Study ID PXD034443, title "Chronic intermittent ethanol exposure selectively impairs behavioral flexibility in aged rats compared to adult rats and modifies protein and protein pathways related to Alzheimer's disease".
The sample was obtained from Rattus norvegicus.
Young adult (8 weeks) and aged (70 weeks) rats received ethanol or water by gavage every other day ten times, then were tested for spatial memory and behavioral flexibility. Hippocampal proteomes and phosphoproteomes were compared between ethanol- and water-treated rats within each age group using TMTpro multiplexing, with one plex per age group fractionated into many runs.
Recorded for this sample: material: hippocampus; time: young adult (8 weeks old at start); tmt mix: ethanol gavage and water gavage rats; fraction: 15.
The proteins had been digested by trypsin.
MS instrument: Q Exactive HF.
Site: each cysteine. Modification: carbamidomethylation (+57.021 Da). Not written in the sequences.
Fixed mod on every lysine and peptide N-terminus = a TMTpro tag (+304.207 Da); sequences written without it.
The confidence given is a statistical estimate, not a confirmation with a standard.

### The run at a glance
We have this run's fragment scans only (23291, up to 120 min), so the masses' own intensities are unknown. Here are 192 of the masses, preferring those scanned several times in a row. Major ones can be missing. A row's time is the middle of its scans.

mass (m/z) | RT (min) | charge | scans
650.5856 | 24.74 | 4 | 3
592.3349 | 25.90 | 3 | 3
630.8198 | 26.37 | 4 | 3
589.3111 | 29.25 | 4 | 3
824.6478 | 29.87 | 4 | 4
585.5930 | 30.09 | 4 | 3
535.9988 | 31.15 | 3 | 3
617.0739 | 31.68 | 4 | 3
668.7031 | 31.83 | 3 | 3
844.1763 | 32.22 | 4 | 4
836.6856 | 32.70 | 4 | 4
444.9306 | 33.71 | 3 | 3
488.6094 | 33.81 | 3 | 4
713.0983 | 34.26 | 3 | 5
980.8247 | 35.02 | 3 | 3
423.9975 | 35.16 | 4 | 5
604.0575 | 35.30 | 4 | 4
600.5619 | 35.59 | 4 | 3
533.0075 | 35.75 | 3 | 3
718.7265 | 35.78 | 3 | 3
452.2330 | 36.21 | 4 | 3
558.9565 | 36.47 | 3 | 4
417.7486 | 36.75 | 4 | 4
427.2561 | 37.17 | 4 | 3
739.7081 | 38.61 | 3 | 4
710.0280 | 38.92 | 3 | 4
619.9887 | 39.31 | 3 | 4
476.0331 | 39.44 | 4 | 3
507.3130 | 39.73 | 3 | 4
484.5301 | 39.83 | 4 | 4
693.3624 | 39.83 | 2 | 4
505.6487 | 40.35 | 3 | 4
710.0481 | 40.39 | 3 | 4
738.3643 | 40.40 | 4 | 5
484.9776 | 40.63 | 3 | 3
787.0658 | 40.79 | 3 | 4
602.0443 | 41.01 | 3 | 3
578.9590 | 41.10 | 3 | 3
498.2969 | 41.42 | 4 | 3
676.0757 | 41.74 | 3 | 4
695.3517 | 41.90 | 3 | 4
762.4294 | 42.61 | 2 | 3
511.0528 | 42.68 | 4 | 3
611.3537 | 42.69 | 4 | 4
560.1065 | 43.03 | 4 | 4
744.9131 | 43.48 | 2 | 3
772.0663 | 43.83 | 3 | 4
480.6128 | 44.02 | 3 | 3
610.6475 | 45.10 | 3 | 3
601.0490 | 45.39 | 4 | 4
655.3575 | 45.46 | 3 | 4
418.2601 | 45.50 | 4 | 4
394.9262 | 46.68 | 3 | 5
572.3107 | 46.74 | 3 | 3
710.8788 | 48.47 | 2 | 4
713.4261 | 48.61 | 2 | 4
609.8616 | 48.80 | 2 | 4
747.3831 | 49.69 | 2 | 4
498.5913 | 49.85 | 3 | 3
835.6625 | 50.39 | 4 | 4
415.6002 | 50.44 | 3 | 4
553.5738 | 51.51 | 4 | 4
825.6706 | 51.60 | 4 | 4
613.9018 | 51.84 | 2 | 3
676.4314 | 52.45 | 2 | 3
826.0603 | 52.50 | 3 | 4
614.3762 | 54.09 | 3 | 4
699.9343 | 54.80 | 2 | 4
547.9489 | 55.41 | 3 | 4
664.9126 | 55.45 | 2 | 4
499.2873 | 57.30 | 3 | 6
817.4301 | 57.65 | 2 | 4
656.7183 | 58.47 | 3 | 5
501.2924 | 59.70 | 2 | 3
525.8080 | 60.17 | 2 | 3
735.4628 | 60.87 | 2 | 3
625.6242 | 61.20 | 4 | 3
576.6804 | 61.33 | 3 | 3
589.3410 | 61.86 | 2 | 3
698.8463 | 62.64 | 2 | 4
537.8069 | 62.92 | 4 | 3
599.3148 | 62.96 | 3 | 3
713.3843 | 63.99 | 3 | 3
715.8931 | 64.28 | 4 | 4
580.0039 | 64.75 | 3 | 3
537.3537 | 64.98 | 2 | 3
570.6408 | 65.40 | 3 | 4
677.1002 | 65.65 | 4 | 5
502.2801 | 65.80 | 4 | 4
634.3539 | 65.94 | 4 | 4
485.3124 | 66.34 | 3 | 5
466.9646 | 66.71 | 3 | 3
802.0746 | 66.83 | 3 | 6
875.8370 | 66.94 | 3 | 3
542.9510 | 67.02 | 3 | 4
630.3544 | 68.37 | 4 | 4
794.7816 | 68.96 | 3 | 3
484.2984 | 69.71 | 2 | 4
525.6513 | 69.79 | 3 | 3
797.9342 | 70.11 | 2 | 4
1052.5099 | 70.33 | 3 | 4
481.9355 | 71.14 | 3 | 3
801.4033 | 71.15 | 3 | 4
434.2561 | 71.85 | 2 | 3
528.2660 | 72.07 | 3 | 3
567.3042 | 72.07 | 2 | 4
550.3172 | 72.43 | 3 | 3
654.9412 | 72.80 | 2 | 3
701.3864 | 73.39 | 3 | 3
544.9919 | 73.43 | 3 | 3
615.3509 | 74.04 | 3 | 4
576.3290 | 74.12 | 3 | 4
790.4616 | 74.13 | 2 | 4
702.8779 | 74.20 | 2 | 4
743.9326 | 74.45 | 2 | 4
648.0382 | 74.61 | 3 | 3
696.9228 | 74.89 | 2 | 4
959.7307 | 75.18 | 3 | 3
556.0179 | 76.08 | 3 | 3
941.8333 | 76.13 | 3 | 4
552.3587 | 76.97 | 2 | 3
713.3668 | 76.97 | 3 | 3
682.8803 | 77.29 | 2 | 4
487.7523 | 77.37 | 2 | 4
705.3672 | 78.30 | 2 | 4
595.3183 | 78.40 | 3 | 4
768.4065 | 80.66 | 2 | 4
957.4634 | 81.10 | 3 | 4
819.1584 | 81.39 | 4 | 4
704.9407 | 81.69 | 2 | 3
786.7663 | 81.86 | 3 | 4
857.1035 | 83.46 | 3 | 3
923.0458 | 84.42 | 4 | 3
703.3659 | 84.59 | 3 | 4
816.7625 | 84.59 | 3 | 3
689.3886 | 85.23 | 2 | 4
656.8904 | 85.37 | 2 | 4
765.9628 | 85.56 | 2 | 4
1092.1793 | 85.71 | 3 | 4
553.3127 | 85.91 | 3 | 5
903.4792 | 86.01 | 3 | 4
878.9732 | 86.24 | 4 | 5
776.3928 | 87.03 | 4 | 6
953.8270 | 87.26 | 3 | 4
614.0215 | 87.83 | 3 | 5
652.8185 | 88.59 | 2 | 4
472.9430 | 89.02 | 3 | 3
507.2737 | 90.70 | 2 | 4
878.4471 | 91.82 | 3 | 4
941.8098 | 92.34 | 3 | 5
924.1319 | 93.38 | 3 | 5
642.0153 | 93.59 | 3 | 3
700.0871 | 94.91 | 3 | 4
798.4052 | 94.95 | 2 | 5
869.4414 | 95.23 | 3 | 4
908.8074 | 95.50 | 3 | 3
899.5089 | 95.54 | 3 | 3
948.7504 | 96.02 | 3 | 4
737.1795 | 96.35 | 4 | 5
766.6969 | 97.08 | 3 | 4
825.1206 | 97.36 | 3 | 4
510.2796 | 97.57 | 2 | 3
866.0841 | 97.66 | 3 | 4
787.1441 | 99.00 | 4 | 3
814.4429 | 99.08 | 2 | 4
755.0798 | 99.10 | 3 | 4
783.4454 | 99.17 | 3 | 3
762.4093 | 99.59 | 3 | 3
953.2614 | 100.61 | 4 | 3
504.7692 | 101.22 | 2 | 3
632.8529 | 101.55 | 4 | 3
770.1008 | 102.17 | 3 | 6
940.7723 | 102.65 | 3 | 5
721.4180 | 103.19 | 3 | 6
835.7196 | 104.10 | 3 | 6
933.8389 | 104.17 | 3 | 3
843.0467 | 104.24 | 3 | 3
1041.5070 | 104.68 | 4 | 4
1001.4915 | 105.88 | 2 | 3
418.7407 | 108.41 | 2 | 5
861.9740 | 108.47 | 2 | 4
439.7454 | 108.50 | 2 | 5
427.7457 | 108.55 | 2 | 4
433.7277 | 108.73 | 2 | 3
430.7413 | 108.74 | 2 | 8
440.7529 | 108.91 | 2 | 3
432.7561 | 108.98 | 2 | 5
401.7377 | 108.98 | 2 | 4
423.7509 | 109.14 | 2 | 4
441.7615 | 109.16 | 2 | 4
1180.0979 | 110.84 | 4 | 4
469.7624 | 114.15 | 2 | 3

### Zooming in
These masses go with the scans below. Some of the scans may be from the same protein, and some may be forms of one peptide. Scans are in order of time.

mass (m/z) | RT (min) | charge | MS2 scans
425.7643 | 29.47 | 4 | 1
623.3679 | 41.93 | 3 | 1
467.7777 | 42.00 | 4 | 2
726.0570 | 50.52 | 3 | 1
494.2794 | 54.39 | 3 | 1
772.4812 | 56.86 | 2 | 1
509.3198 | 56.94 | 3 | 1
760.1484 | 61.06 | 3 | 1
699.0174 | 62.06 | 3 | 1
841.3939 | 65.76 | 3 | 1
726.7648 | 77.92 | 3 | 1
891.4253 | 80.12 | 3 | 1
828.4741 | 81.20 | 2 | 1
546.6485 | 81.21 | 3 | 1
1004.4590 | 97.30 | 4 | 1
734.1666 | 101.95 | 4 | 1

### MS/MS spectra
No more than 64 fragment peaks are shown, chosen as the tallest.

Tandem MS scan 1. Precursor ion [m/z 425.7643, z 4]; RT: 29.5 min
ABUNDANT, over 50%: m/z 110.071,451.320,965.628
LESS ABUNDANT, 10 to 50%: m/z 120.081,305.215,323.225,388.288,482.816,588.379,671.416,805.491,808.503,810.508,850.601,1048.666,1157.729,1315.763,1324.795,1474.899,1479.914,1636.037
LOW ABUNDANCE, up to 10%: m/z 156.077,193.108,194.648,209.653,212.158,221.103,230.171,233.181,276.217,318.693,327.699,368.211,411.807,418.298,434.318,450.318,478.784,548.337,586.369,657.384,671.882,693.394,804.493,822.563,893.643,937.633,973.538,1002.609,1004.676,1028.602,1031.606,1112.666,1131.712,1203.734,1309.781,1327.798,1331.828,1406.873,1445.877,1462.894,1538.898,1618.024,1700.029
Peptide call: LPITYSNRK [45%]
Protein: F-box DNA helicase 1 (Fbh1, A6JLR6), if the peptide is right
Annotated peaks: 305.215 -> intact tag, 418.298 -> b1+, 451.320 -> y1+, 808.503 -> y4+, 1700.029 -> precursor+

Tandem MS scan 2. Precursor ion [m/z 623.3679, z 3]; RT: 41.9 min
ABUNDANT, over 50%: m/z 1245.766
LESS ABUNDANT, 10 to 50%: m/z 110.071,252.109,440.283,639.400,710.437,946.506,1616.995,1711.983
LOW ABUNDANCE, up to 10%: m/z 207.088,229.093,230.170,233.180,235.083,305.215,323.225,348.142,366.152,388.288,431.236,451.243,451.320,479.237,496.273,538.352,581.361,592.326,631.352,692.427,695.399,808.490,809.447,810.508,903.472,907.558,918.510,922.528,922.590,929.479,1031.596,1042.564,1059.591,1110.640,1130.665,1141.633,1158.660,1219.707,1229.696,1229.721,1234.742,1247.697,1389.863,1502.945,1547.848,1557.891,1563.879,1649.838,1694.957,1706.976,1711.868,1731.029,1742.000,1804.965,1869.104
Peptide call: HNNLYLVATSK [99%]
Protein: AP-1 complex subunit mu-1 (Ap1m1, Q32Q06)
Annotated peaks: 110.071 -> H immonium, 305.215 -> intact tag, 451.320 -> y1+, 538.352 -> y2+, 639.400 -> y3+, 692.427 -> y4-H2O+, 710.437 -> y4+, 918.510 -> a5+, 922.590 -> y6+, 929.479 -> b5-NH3+, 946.506 -> b5+, 1031.596 -> a6+, 1042.564 -> b6-NH3+, 1059.591 -> b6+, 1130.665 -> a7+, 1141.633 -> b7-NH3+, 1158.660 -> b7+, 1229.696 -> b8+

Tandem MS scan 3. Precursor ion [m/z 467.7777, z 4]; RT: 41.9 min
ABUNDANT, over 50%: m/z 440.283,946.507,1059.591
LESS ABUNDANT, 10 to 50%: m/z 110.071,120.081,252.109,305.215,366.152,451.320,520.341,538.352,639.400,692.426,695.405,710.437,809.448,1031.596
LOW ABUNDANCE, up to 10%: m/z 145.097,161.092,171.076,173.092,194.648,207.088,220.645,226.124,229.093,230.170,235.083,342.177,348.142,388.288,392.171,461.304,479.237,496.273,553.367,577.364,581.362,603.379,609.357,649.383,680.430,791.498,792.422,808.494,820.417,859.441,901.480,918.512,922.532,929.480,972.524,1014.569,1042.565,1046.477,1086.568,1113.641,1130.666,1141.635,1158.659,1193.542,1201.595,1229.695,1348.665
The same neutral mass as scan 2, at another charge and at about the same time. Shared peaks include that scan's b5+, b6+, b7+, b8+, y1+, y2+, y3+ and y4+.
Peptide call: HNNLYLVATSK [99%]
Protein: AP-1 complex subunit mu-1 (Ap1m1, Q32Q06)
Annotated peaks: 110.071 -> H immonium, 145.097 -> int AT-CO, 173.092 -> int AT, 229.093 -> int NN, 305.215 -> intact tag, 342.177 -> int NNL, 451.320 -> y1+, 520.341 -> y2-H2O+, 538.352 -> y2+, 639.400 -> y3+, 692.426 -> y4-H2O+, 710.437 -> y4+, 791.498 -> y5-H2O+, 918.512 -> a5+, 929.480 -> b5-NH3+, 946.507 -> b5+, 1031.596 -> a6+, 1042.565 -> b6-NH3+, 1059.591 -> b6+, 1130.666 -> a7+, 1141.635 -> b7-NH3+, 1158.659 -> b7+, 1229.695 -> b8+

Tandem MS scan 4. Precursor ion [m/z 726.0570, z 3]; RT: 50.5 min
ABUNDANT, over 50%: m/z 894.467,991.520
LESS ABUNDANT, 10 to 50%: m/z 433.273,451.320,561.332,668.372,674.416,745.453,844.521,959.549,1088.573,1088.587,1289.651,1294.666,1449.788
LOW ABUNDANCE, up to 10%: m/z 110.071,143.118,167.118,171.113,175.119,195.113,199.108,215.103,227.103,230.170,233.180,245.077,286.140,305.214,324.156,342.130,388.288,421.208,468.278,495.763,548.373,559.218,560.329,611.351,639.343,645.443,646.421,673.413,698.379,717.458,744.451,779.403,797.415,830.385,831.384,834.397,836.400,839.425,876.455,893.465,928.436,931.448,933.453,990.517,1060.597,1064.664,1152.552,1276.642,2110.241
Peptide call: QQIAVDEPPPEGCK [99%]
Protein: UDP-glucose:glycoprotein glucosyltransferase 1 (Uggt1, Q9JLA3)
Annotated peaks: 143.118 -> int AV-CO, 167.118 -> int PP-CO, 171.113 -> int AV, 195.113 -> int PP, 199.108 -> int EP-CO, 215.103 -> int VD, 227.103 -> int EP, 245.077 -> int DE, 286.140 -> int AVD, 305.214 -> intact tag, 324.156 -> int EPP, 342.130 -> int DEP, 421.208 -> int EPPP, 433.273 -> b1+, 451.320 -> y1+, 561.332 -> b2+, 611.351 -> y2+, 646.421 -> a3+, 668.372 -> y3+, 674.416 -> b3+, 717.458 -> a4+, 745.453 -> b4+, 779.403 -> y4-H2O+, 797.415 -> y4+, 844.521 -> b5+, 876.455 -> y5-H2O+, 894.467 -> y5+, 959.549 -> b6+, 991.520 -> y6+, 1060.597 -> a7+, 1088.573 -> y7+, 1088.587 -> b7+

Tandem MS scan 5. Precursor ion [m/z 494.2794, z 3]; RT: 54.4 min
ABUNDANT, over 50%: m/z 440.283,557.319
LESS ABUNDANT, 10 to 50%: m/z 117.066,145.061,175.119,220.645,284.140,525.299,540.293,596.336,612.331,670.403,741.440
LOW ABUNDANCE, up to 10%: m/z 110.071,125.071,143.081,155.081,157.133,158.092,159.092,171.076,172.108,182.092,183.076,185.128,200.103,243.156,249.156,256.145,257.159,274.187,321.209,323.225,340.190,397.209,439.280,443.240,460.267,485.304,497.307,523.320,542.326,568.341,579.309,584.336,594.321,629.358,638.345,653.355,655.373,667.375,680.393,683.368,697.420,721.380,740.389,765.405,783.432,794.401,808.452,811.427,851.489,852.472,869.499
Peptide call: SGYQALPWVR [99%]
Protein: AP-1 complex subunit mu-1 (Ap1m1, Q32Q06) (or a close relative)
Annotated peaks: 157.133 -> int AL-CO, 158.092 -> y1-NH3+, 159.092 -> W immonium, 172.108 -> int QA-CO, 175.119 -> y1+, 185.128 -> int AL, 200.103 -> int QA, 256.145 -> int PW-CO, 257.159 -> y2-NH3+, 274.187 -> y2+, 284.140 -> int PW, 443.240 -> y3-NH3+, 460.267 -> y3+, 540.293 -> y4-NH3+, 557.319 -> y4+, 584.336 -> a3+, 594.321 -> b3-H2O+, 612.331 -> b3+, 670.403 -> y5+, 740.389 -> b4+, 741.440 -> y6+, 783.432 -> a5+, 794.401 -> b5-NH3+, 811.427 -> b5+, 852.472 -> y7-NH3+, 869.499 -> y7+

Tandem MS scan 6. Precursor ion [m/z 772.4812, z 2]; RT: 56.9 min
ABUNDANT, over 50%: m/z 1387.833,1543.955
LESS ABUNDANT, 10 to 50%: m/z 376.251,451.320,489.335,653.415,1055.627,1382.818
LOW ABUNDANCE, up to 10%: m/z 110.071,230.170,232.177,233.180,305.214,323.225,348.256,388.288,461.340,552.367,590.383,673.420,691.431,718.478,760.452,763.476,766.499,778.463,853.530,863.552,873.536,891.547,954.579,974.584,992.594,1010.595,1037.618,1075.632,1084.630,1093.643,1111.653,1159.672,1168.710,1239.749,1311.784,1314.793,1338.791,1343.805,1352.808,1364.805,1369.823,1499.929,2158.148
Peptide call: AITTSLTTK [99%]
Protein: UDP-glucose:glycoprotein glucosyltransferase 1 (Uggt1, Q9JLA3)
Annotated peaks: 305.214 -> intact tag, 348.256 -> a1+, 376.251 -> b1+, 451.320 -> y1+, 461.340 -> a2+, 489.335 -> b2+, 552.367 -> y2+, 590.383 -> b3+, 653.415 -> y3+, 673.420 -> b4-H2O+, 691.431 -> b4+, 760.452 -> b5-H2O+, 763.476 -> precursor-H2O++, 766.499 -> y4+, 778.463 -> b5+, 853.530 -> y5+, 863.552 -> a6+, 873.536 -> b6-H2O+, 891.547 -> b6+, 954.579 -> y6+, 974.584 -> b7-H2O+, 992.594 -> b7+, 1037.618 -> y7-H2O+, 1055.627 -> y7+, 1075.632 -> b8-H2O+, 1093.643 -> b8+, 1168.710 -> y8+, 1543.955 -> precursor+

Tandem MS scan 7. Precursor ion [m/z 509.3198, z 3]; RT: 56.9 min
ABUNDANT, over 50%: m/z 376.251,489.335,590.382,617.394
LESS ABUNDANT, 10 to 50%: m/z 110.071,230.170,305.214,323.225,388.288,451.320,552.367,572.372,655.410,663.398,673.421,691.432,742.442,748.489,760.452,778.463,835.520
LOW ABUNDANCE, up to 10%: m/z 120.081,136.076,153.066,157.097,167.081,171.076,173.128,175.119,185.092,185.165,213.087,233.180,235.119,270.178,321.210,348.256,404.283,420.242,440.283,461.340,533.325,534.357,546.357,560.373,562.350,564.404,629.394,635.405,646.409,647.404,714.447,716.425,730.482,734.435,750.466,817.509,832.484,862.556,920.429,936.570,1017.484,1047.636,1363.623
Compared with scan 6, the neutral mass is about 18.01 Da lighter. The peaks in common include scan 6's b1+, b2+, b3+, b4+, b5+, y1+ and y2+. Moved by the same mass: scan 6's y3+ to 635.405, y4+ to 748.489, y5+ to 835.520, y6+ to 936.570.
Peptide call: AITTSLT(-h2o)TK [80%] / AITTSLTT(-h2o)K [5%]
Positional isomers that this scan does not fully resolve.
Protein: UDP-glucose:glycoprotein glucosyltransferase 1 (Uggt1, Q9JLA3)
Annotated peaks under the best match: 157.097 -> int T(-h2o)T-CO, 167.081 -> int T(-h2o)T-H2O, 185.092 -> int T(-h2o)T, 305.214 -> intact tag, 348.256 -> a1+, 376.251 -> b1+, 451.320 -> y1+, 461.340 -> a2+, 489.335 -> b2+, 534.357 -> y2-H2O+, 552.367 -> y2+, 572.372 -> b3-H2O+, 590.382 -> b3+, 617.394 -> y3-H2O+, 635.405 -> y3+, 673.421 -> b4-H2O+, 691.432 -> b4+, 730.482 -> y4-H2O+, 748.489 -> y4+, 750.466 -> a5+, 760.452 -> b5-H2O+, 778.463 -> b5+, 817.509 -> y5-H2O+, 835.520 -> y5+, 936.570 -> y6+

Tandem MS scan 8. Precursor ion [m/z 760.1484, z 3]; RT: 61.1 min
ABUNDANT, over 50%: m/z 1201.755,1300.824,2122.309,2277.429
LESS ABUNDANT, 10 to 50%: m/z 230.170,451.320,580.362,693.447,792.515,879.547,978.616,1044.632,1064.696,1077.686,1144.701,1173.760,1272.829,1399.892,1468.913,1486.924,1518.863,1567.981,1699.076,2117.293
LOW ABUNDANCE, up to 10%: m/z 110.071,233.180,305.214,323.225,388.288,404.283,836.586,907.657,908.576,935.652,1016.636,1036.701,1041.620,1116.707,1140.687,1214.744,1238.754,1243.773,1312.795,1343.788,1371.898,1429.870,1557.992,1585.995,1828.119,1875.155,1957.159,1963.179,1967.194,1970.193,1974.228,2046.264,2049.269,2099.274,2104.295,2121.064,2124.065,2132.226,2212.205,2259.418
Peptide call: VKVEHVVSVLEK [99%]
Protein: UDP-glucose:glycoprotein glucosyltransferase 1 (Uggt1, Q9JLA3)
Annotated peaks: 110.071 -> H immonium, 305.214 -> intact tag, 404.283 -> b1+, 451.320 -> y1+, 580.362 -> y2+, 693.447 -> y3+, 792.515 -> y4+, 836.586 -> b2+, 879.547 -> y5+, 907.657 -> a3+, 935.652 -> b3+, 978.616 -> y6+, 1036.701 -> a4+, 1064.696 -> b4+, 1077.686 -> y7+, 1173.760 -> a5+, 1201.755 -> b5+, 1214.744 -> y8+, 1272.829 -> a6+, 1300.824 -> b6+, 1343.788 -> y9+, 1371.898 -> a7+, 1399.892 -> b7+, 1468.913 -> b8-H2O+, 1486.924 -> b8+, 1557.992 -> a9+, 1567.981 -> b9-H2O+, 1585.995 -> b9+, 1699.076 -> b10+, 1828.119 -> b11+, 1875.155 -> y11+

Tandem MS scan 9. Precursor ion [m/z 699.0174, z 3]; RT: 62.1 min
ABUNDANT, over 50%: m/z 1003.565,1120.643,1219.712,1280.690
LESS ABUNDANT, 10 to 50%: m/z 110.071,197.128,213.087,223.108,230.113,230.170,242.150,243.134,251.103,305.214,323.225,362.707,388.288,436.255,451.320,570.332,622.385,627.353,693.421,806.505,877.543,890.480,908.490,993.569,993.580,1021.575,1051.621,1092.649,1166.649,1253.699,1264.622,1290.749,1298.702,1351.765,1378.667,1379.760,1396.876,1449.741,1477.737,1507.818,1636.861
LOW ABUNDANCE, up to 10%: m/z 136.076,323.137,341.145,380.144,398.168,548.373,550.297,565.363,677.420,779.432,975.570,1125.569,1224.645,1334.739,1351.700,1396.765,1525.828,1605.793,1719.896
Peptide call: none found

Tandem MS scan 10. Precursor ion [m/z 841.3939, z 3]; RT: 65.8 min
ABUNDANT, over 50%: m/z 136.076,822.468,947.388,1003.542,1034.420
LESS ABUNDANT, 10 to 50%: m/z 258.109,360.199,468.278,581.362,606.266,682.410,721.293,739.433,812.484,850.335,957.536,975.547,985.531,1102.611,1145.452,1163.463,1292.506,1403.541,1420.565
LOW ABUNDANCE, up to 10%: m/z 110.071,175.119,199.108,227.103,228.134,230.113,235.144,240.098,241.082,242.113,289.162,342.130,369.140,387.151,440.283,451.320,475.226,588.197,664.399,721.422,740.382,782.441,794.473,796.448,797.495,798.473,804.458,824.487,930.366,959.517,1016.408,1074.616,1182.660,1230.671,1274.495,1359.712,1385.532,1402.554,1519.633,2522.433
Peptide call: YLTGTYVQEESPEDMDAGGR [99%]
Protein: ArfGAP with GTPase domain, ankyrin repeat and PH domain 1 (Agap1, A0A8I6AWZ3)
Annotated peaks: 136.076 -> Y immonium, 175.119 -> y1+, 199.108 -> int PE-CO, 227.103 -> int PE, 228.134 -> int VQ, 230.113 -> int QE-CO, 240.098 -> int QE-H2O, 258.109 -> int QE, 289.162 -> y3+, 342.130 -> int PED, 360.199 -> y4+, 369.140 -> int QEE-H2O, 387.151 -> int QEE, 440.283 -> a1+, 468.278 -> b1+, 475.226 -> y5+, 581.362 -> b2+, 588.197 -> int PEDMD, 606.266 -> y6+, 664.399 -> b3-H2O+, 682.410 -> b3+, 721.293 -> y7+, 721.422 -> b4-H2O+, 739.433 -> b4+, 822.468 -> b5-H2O+, 850.335 -> y8+, 930.366 -> y9-NH3+, 947.388 -> y9+, 975.547 -> a6+, 985.531 -> b6-H2O+, 1003.542 -> b6+, 1016.408 -> y10-H2O+, 1034.420 -> y10+, 1074.616 -> a7+, 1102.611 -> b7+, 1145.452 -> y11-H2O+, 1163.463 -> y11+, 1230.671 -> b8+, 1274.495 -> y12-H2O+, 1292.506 -> y12+, 1359.712 -> b9+, 1402.554 -> y13-H2O+, 1403.541 -> y13-NH3+, 1420.565 -> y13+, 1519.633 -> y14+

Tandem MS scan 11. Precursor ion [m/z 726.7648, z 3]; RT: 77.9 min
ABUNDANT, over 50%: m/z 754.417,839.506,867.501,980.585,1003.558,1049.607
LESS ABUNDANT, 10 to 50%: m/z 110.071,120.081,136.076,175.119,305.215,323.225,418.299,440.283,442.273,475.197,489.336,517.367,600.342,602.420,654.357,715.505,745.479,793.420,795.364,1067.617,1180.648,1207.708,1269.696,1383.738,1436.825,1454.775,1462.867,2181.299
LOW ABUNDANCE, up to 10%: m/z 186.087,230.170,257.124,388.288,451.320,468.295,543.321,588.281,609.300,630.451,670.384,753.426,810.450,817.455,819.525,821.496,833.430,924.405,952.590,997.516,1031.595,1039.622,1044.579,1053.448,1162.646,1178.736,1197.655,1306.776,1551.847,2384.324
Peptide call: not identified

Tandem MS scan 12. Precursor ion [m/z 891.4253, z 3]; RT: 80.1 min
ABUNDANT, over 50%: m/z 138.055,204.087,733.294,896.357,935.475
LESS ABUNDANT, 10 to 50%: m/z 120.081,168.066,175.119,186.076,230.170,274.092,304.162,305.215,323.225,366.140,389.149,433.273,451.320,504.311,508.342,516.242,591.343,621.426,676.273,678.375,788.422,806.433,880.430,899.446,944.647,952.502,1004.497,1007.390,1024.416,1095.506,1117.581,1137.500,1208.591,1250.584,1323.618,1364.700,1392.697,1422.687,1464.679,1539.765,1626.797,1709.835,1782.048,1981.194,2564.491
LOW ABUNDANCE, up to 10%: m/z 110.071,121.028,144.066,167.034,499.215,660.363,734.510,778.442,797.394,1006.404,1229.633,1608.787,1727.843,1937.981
Peptide call: QASSQECIDVLLQYGCPDER [99%]
Protein: ArfGAP with GTPase domain, ankyrin repeat and PH domain 1 (Agap1, A0A8I6AWZ3)
Annotated peaks: 175.119 -> y1+, 304.162 -> y2+, 305.215 -> intact tag, 389.149 -> int CID, 433.273 -> b1+, 499.215 -> y4-NH3+, 504.311 -> b2+, 516.242 -> y4+, 591.343 -> b3+, 660.363 -> b4-H2O+, 676.273 -> y5+, 678.375 -> b4+, 733.294 -> y6+, 778.442 -> a5+, 788.422 -> b5-H2O+, 806.433 -> b5+, 896.357 -> y7+, 935.475 -> b6+, 1006.404 -> y8-H2O+, 1007.390 -> y8-NH3+, 1024.416 -> y8+, 1095.506 -> b7+, 1137.500 -> y9+, 1208.591 -> b8+, 1250.584 -> y10+, 1323.618 -> b9+, 1422.687 -> b10+, 1464.679 -> y12+

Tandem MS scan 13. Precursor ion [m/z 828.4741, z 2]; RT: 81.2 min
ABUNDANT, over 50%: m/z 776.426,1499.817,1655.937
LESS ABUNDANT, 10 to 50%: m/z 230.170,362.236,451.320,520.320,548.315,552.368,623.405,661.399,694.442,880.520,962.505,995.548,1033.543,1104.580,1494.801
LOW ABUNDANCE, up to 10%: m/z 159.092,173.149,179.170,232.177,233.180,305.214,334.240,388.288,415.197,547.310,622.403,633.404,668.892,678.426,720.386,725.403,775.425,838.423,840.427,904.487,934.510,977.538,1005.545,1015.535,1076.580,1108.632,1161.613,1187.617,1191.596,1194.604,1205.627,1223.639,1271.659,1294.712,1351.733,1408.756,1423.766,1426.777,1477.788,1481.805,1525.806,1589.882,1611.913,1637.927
Peptide call: GWIDWAATK [99%]
Protein: NDRG family member 4 (Ndrg4, D3Z831)
Annotated peaks: 159.092 -> W immonium, 305.214 -> intact tag, 334.240 -> a1+, 362.236 -> b1+, 415.197 -> int WID, 451.320 -> y1+, 520.320 -> a2+, 548.315 -> b2+, 552.368 -> y2+, 623.405 -> y3+, 633.404 -> a3+, 661.399 -> b3+, 694.442 -> y4+, 776.426 -> b4+, 880.520 -> y5+, 934.510 -> a5+, 962.505 -> b5+, 977.538 -> y6-H2O+, 995.548 -> y6+, 1005.545 -> a6+, 1015.535 -> b6-H2O+, 1033.543 -> b6+, 1076.580 -> a7+, 1104.580 -> b7+, 1108.632 -> y7+, 1187.617 -> b8-H2O+, 1205.627 -> b8+, 1294.712 -> y8+, 1655.937 -> precursor+

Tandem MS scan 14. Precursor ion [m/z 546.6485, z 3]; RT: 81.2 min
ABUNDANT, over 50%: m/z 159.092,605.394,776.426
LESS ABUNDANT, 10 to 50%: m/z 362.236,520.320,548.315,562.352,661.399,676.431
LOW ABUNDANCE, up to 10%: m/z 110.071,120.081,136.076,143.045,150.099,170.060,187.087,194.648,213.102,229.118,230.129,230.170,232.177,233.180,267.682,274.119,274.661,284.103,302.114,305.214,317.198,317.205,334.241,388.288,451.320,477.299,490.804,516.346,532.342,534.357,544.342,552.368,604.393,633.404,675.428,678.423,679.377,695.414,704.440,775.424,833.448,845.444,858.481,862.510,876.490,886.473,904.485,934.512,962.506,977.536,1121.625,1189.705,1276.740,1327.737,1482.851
Compared with scan 13, this peptide measures about 18.01 Da lighter. Shared peaks include scan 13's b1+, b2+, b3+, b4+, b5+ and y1+. Moved by the same mass: scan 13's y2+ to 534.357, y3+ to 605.394, y4+ to 676.431, y5+ to 862.510, y6+ to 977.536.
Peptide call: GWIDWAAT(-h2o)K [90%]
Protein: NDRG family member 4 (Ndrg4, D3Z831)
Annotated peaks: 159.092 -> W immonium, 229.118 -> int ID, 267.682 -> y2++, 274.119 -> int DW-CO, 302.114 -> int DW, 305.214 -> intact tag, 334.241 -> a1+, 362.236 -> b1+, 451.320 -> y1+, 516.346 -> y2-H2O+, 520.320 -> a2+, 534.357 -> y2+, 548.315 -> b2+, 605.394 -> y3+, 633.404 -> a3+, 661.399 -> b3+, 676.431 -> y4+, 776.426 -> b4+, 862.510 -> y5+, 934.512 -> a5+, 962.506 -> b5+, 977.536 -> y6+

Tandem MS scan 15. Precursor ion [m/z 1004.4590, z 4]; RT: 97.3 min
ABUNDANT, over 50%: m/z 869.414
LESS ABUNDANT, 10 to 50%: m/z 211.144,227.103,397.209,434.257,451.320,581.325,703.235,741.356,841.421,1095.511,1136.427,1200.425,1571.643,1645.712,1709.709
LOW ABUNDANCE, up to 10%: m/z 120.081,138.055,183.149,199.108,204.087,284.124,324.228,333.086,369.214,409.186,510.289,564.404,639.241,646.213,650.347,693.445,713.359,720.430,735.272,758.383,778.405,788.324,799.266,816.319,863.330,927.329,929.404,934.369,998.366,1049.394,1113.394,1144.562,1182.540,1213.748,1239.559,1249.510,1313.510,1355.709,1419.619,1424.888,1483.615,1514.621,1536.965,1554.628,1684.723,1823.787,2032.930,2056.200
Peptide call: EFCQPESGCDGLLGQPLLPEGLISDAQCDDSM(ox)R [99%]
Protein: Similar to 3110080A02Rik protein (Predicted) (Ttpal, A6JX39)
Annotated peaks: 120.081 -> F immonium, 183.149 -> int PL-CO, 199.108 -> int PE-CO, 211.144 -> int PL, 227.103 -> int PE, 284.124 -> int PEG, 324.228 -> int PLL, 333.086 -> int GCD, 397.209 -> int LPEG, 409.186 -> y3+, 434.257 -> b1+, 510.289 -> int PEGLI, 581.325 -> b2+, 639.241 -> y5+, 646.213 -> int PESGCD, 713.359 -> a3+, 735.272 -> y6-CH4SO+, 741.356 -> b3+, 799.266 -> y6+, 841.421 -> a4+, 863.330 -> y7-CH4SO+, 869.414 -> b4+, 927.329 -> y7+, 934.369 -> y8-CH4SO+, 998.366 -> y8+, 1049.394 -> y9-CH4SO+, 1095.511 -> b6+, 1113.394 -> y9+, 1136.427 -> y10-CH4SO+, 1182.540 -> b7+, 1200.425 -> y10+, 1239.559 -> b8+, 1249.510 -> y11-CH4SO+, 1313.510 -> y11+, 1419.619 -> y13-CH4SO+, 1483.615 -> y13+, 1514.621 -> b10+, 1554.628 -> b11-NH3+, 1571.643 -> b11+, 1645.712 -> y15-CH4SO+, 1684.723 -> b12+, 1709.709 -> y15+, 2032.930 -> y18+

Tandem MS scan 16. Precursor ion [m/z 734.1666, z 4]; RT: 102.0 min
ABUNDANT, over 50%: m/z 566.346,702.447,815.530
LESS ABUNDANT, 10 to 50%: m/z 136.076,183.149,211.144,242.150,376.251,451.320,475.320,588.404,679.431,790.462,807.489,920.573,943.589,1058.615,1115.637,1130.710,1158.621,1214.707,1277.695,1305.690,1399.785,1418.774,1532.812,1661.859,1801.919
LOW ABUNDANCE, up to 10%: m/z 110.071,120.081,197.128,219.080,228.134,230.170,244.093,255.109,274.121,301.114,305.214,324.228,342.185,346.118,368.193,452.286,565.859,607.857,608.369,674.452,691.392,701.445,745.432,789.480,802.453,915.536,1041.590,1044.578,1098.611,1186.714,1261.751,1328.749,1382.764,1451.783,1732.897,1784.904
Peptide call: AVLNLQDGVNACIMPLLQIDK [99%]
Protein: Transient receptor potential cation channel subfamily V member 2 (Trpv2, Q9WUD2)
Annotated peaks: 183.149 -> int PL-CO, 211.144 -> int PL, 228.134 -> int LN, 242.150 -> int LQ, 244.093 -> int QD, 274.121 -> int CI, 301.114 -> int QDG, 305.214 -> intact tag, 324.228 -> int PLL, 342.185 -> int IMP, 346.118 -> int NAC, 376.251 -> b1+, 451.320 -> y1+, 452.286 -> int PLLQ, 475.320 -> b2+, 565.859 -> y7++, 566.346 -> y2+, 588.404 -> b3+, 674.452 -> a4+, 679.431 -> y3+, 702.447 -> b4+, 789.480 -> y4-H2O+, 790.462 -> y4-NH3+, 807.489 -> y4+, 815.530 -> b5+, 920.573 -> y5+, 943.589 -> b6+, 1041.590 -> b7-NH3+, 1058.615 -> b7+, 1098.611 -> b8-NH3+, 1115.637 -> b8+, 1130.710 -> y7+, 1186.714 -> a9+, 1214.707 -> b9+, 1261.751 -> y8+, 1328.749 -> b10+, 1382.764 -> b11-NH3+, 1399.785 -> b11+

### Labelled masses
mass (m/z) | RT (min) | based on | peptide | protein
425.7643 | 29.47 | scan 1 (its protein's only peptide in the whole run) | LPITYSNRK (only a guess) | Fbh1, if the peptide is right (rests on one peptide)
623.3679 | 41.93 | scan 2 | HNNLYLVATSK | Ap1m1
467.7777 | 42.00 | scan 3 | HNNLYLVATSK | Ap1m1
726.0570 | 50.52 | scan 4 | QQIAVDEPPPEGCK | Uggt1
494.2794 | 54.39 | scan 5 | SGYQALPWVR | Ap1m1 (or a close relative)
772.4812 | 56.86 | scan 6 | AITTSLTTK | Uggt1
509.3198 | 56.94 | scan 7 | AITTSLT(-h2o)TK (site uncertain) | Uggt1
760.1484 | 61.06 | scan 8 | VKVEHVVSVLEK | Uggt1
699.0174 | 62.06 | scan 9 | not assigned | -
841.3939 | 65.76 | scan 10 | YLTGTYVQEESPEDMDAGGR | Agap1
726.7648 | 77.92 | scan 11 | not assigned | -
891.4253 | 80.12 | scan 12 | QASSQECIDVLLQYGCPDER | Agap1
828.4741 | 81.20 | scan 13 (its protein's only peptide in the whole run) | GWIDWAATK | Ndrg4 (rests on one peptide)
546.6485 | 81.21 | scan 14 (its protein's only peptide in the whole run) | GWIDWAAT(-h2o)K | Ndrg4 (rests on one peptide)
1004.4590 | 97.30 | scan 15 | EFCQPESGCDGLLGQPLLPEGLISDAQCDDSM(ox)R | Ttpal
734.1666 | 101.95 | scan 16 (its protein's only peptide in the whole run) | AVLNLQDGVNACIMPLLQIDK | Trpv2 (rests on one peptide)

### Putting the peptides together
- Scans 2, 3 and 5: 2 peptides of AP-1 complex subunit mu-1 (Ap1m1, Q32Q06). These scans cover residues 62-72 and 401-410 of its 423 residues. 1 of the peptides could also come from a close relative.
- Scans 4, 6, 7 and 8: 3 peptides of UDP-glucose:glycoprotein glucosyltransferase 1 (Uggt1, Q9JLA3). These scans cover residues 46-54, 135-148 and 584-595 of its 1551 residues.
- Scans 10 and 12: 2 peptides of ArfGAP with GTPase domain, ankyrin repeat and PH domain 1 (Agap1, A0A8I6AWZ3). These scans cover residues 580-599 and 1304-1323 of its 1350 residues.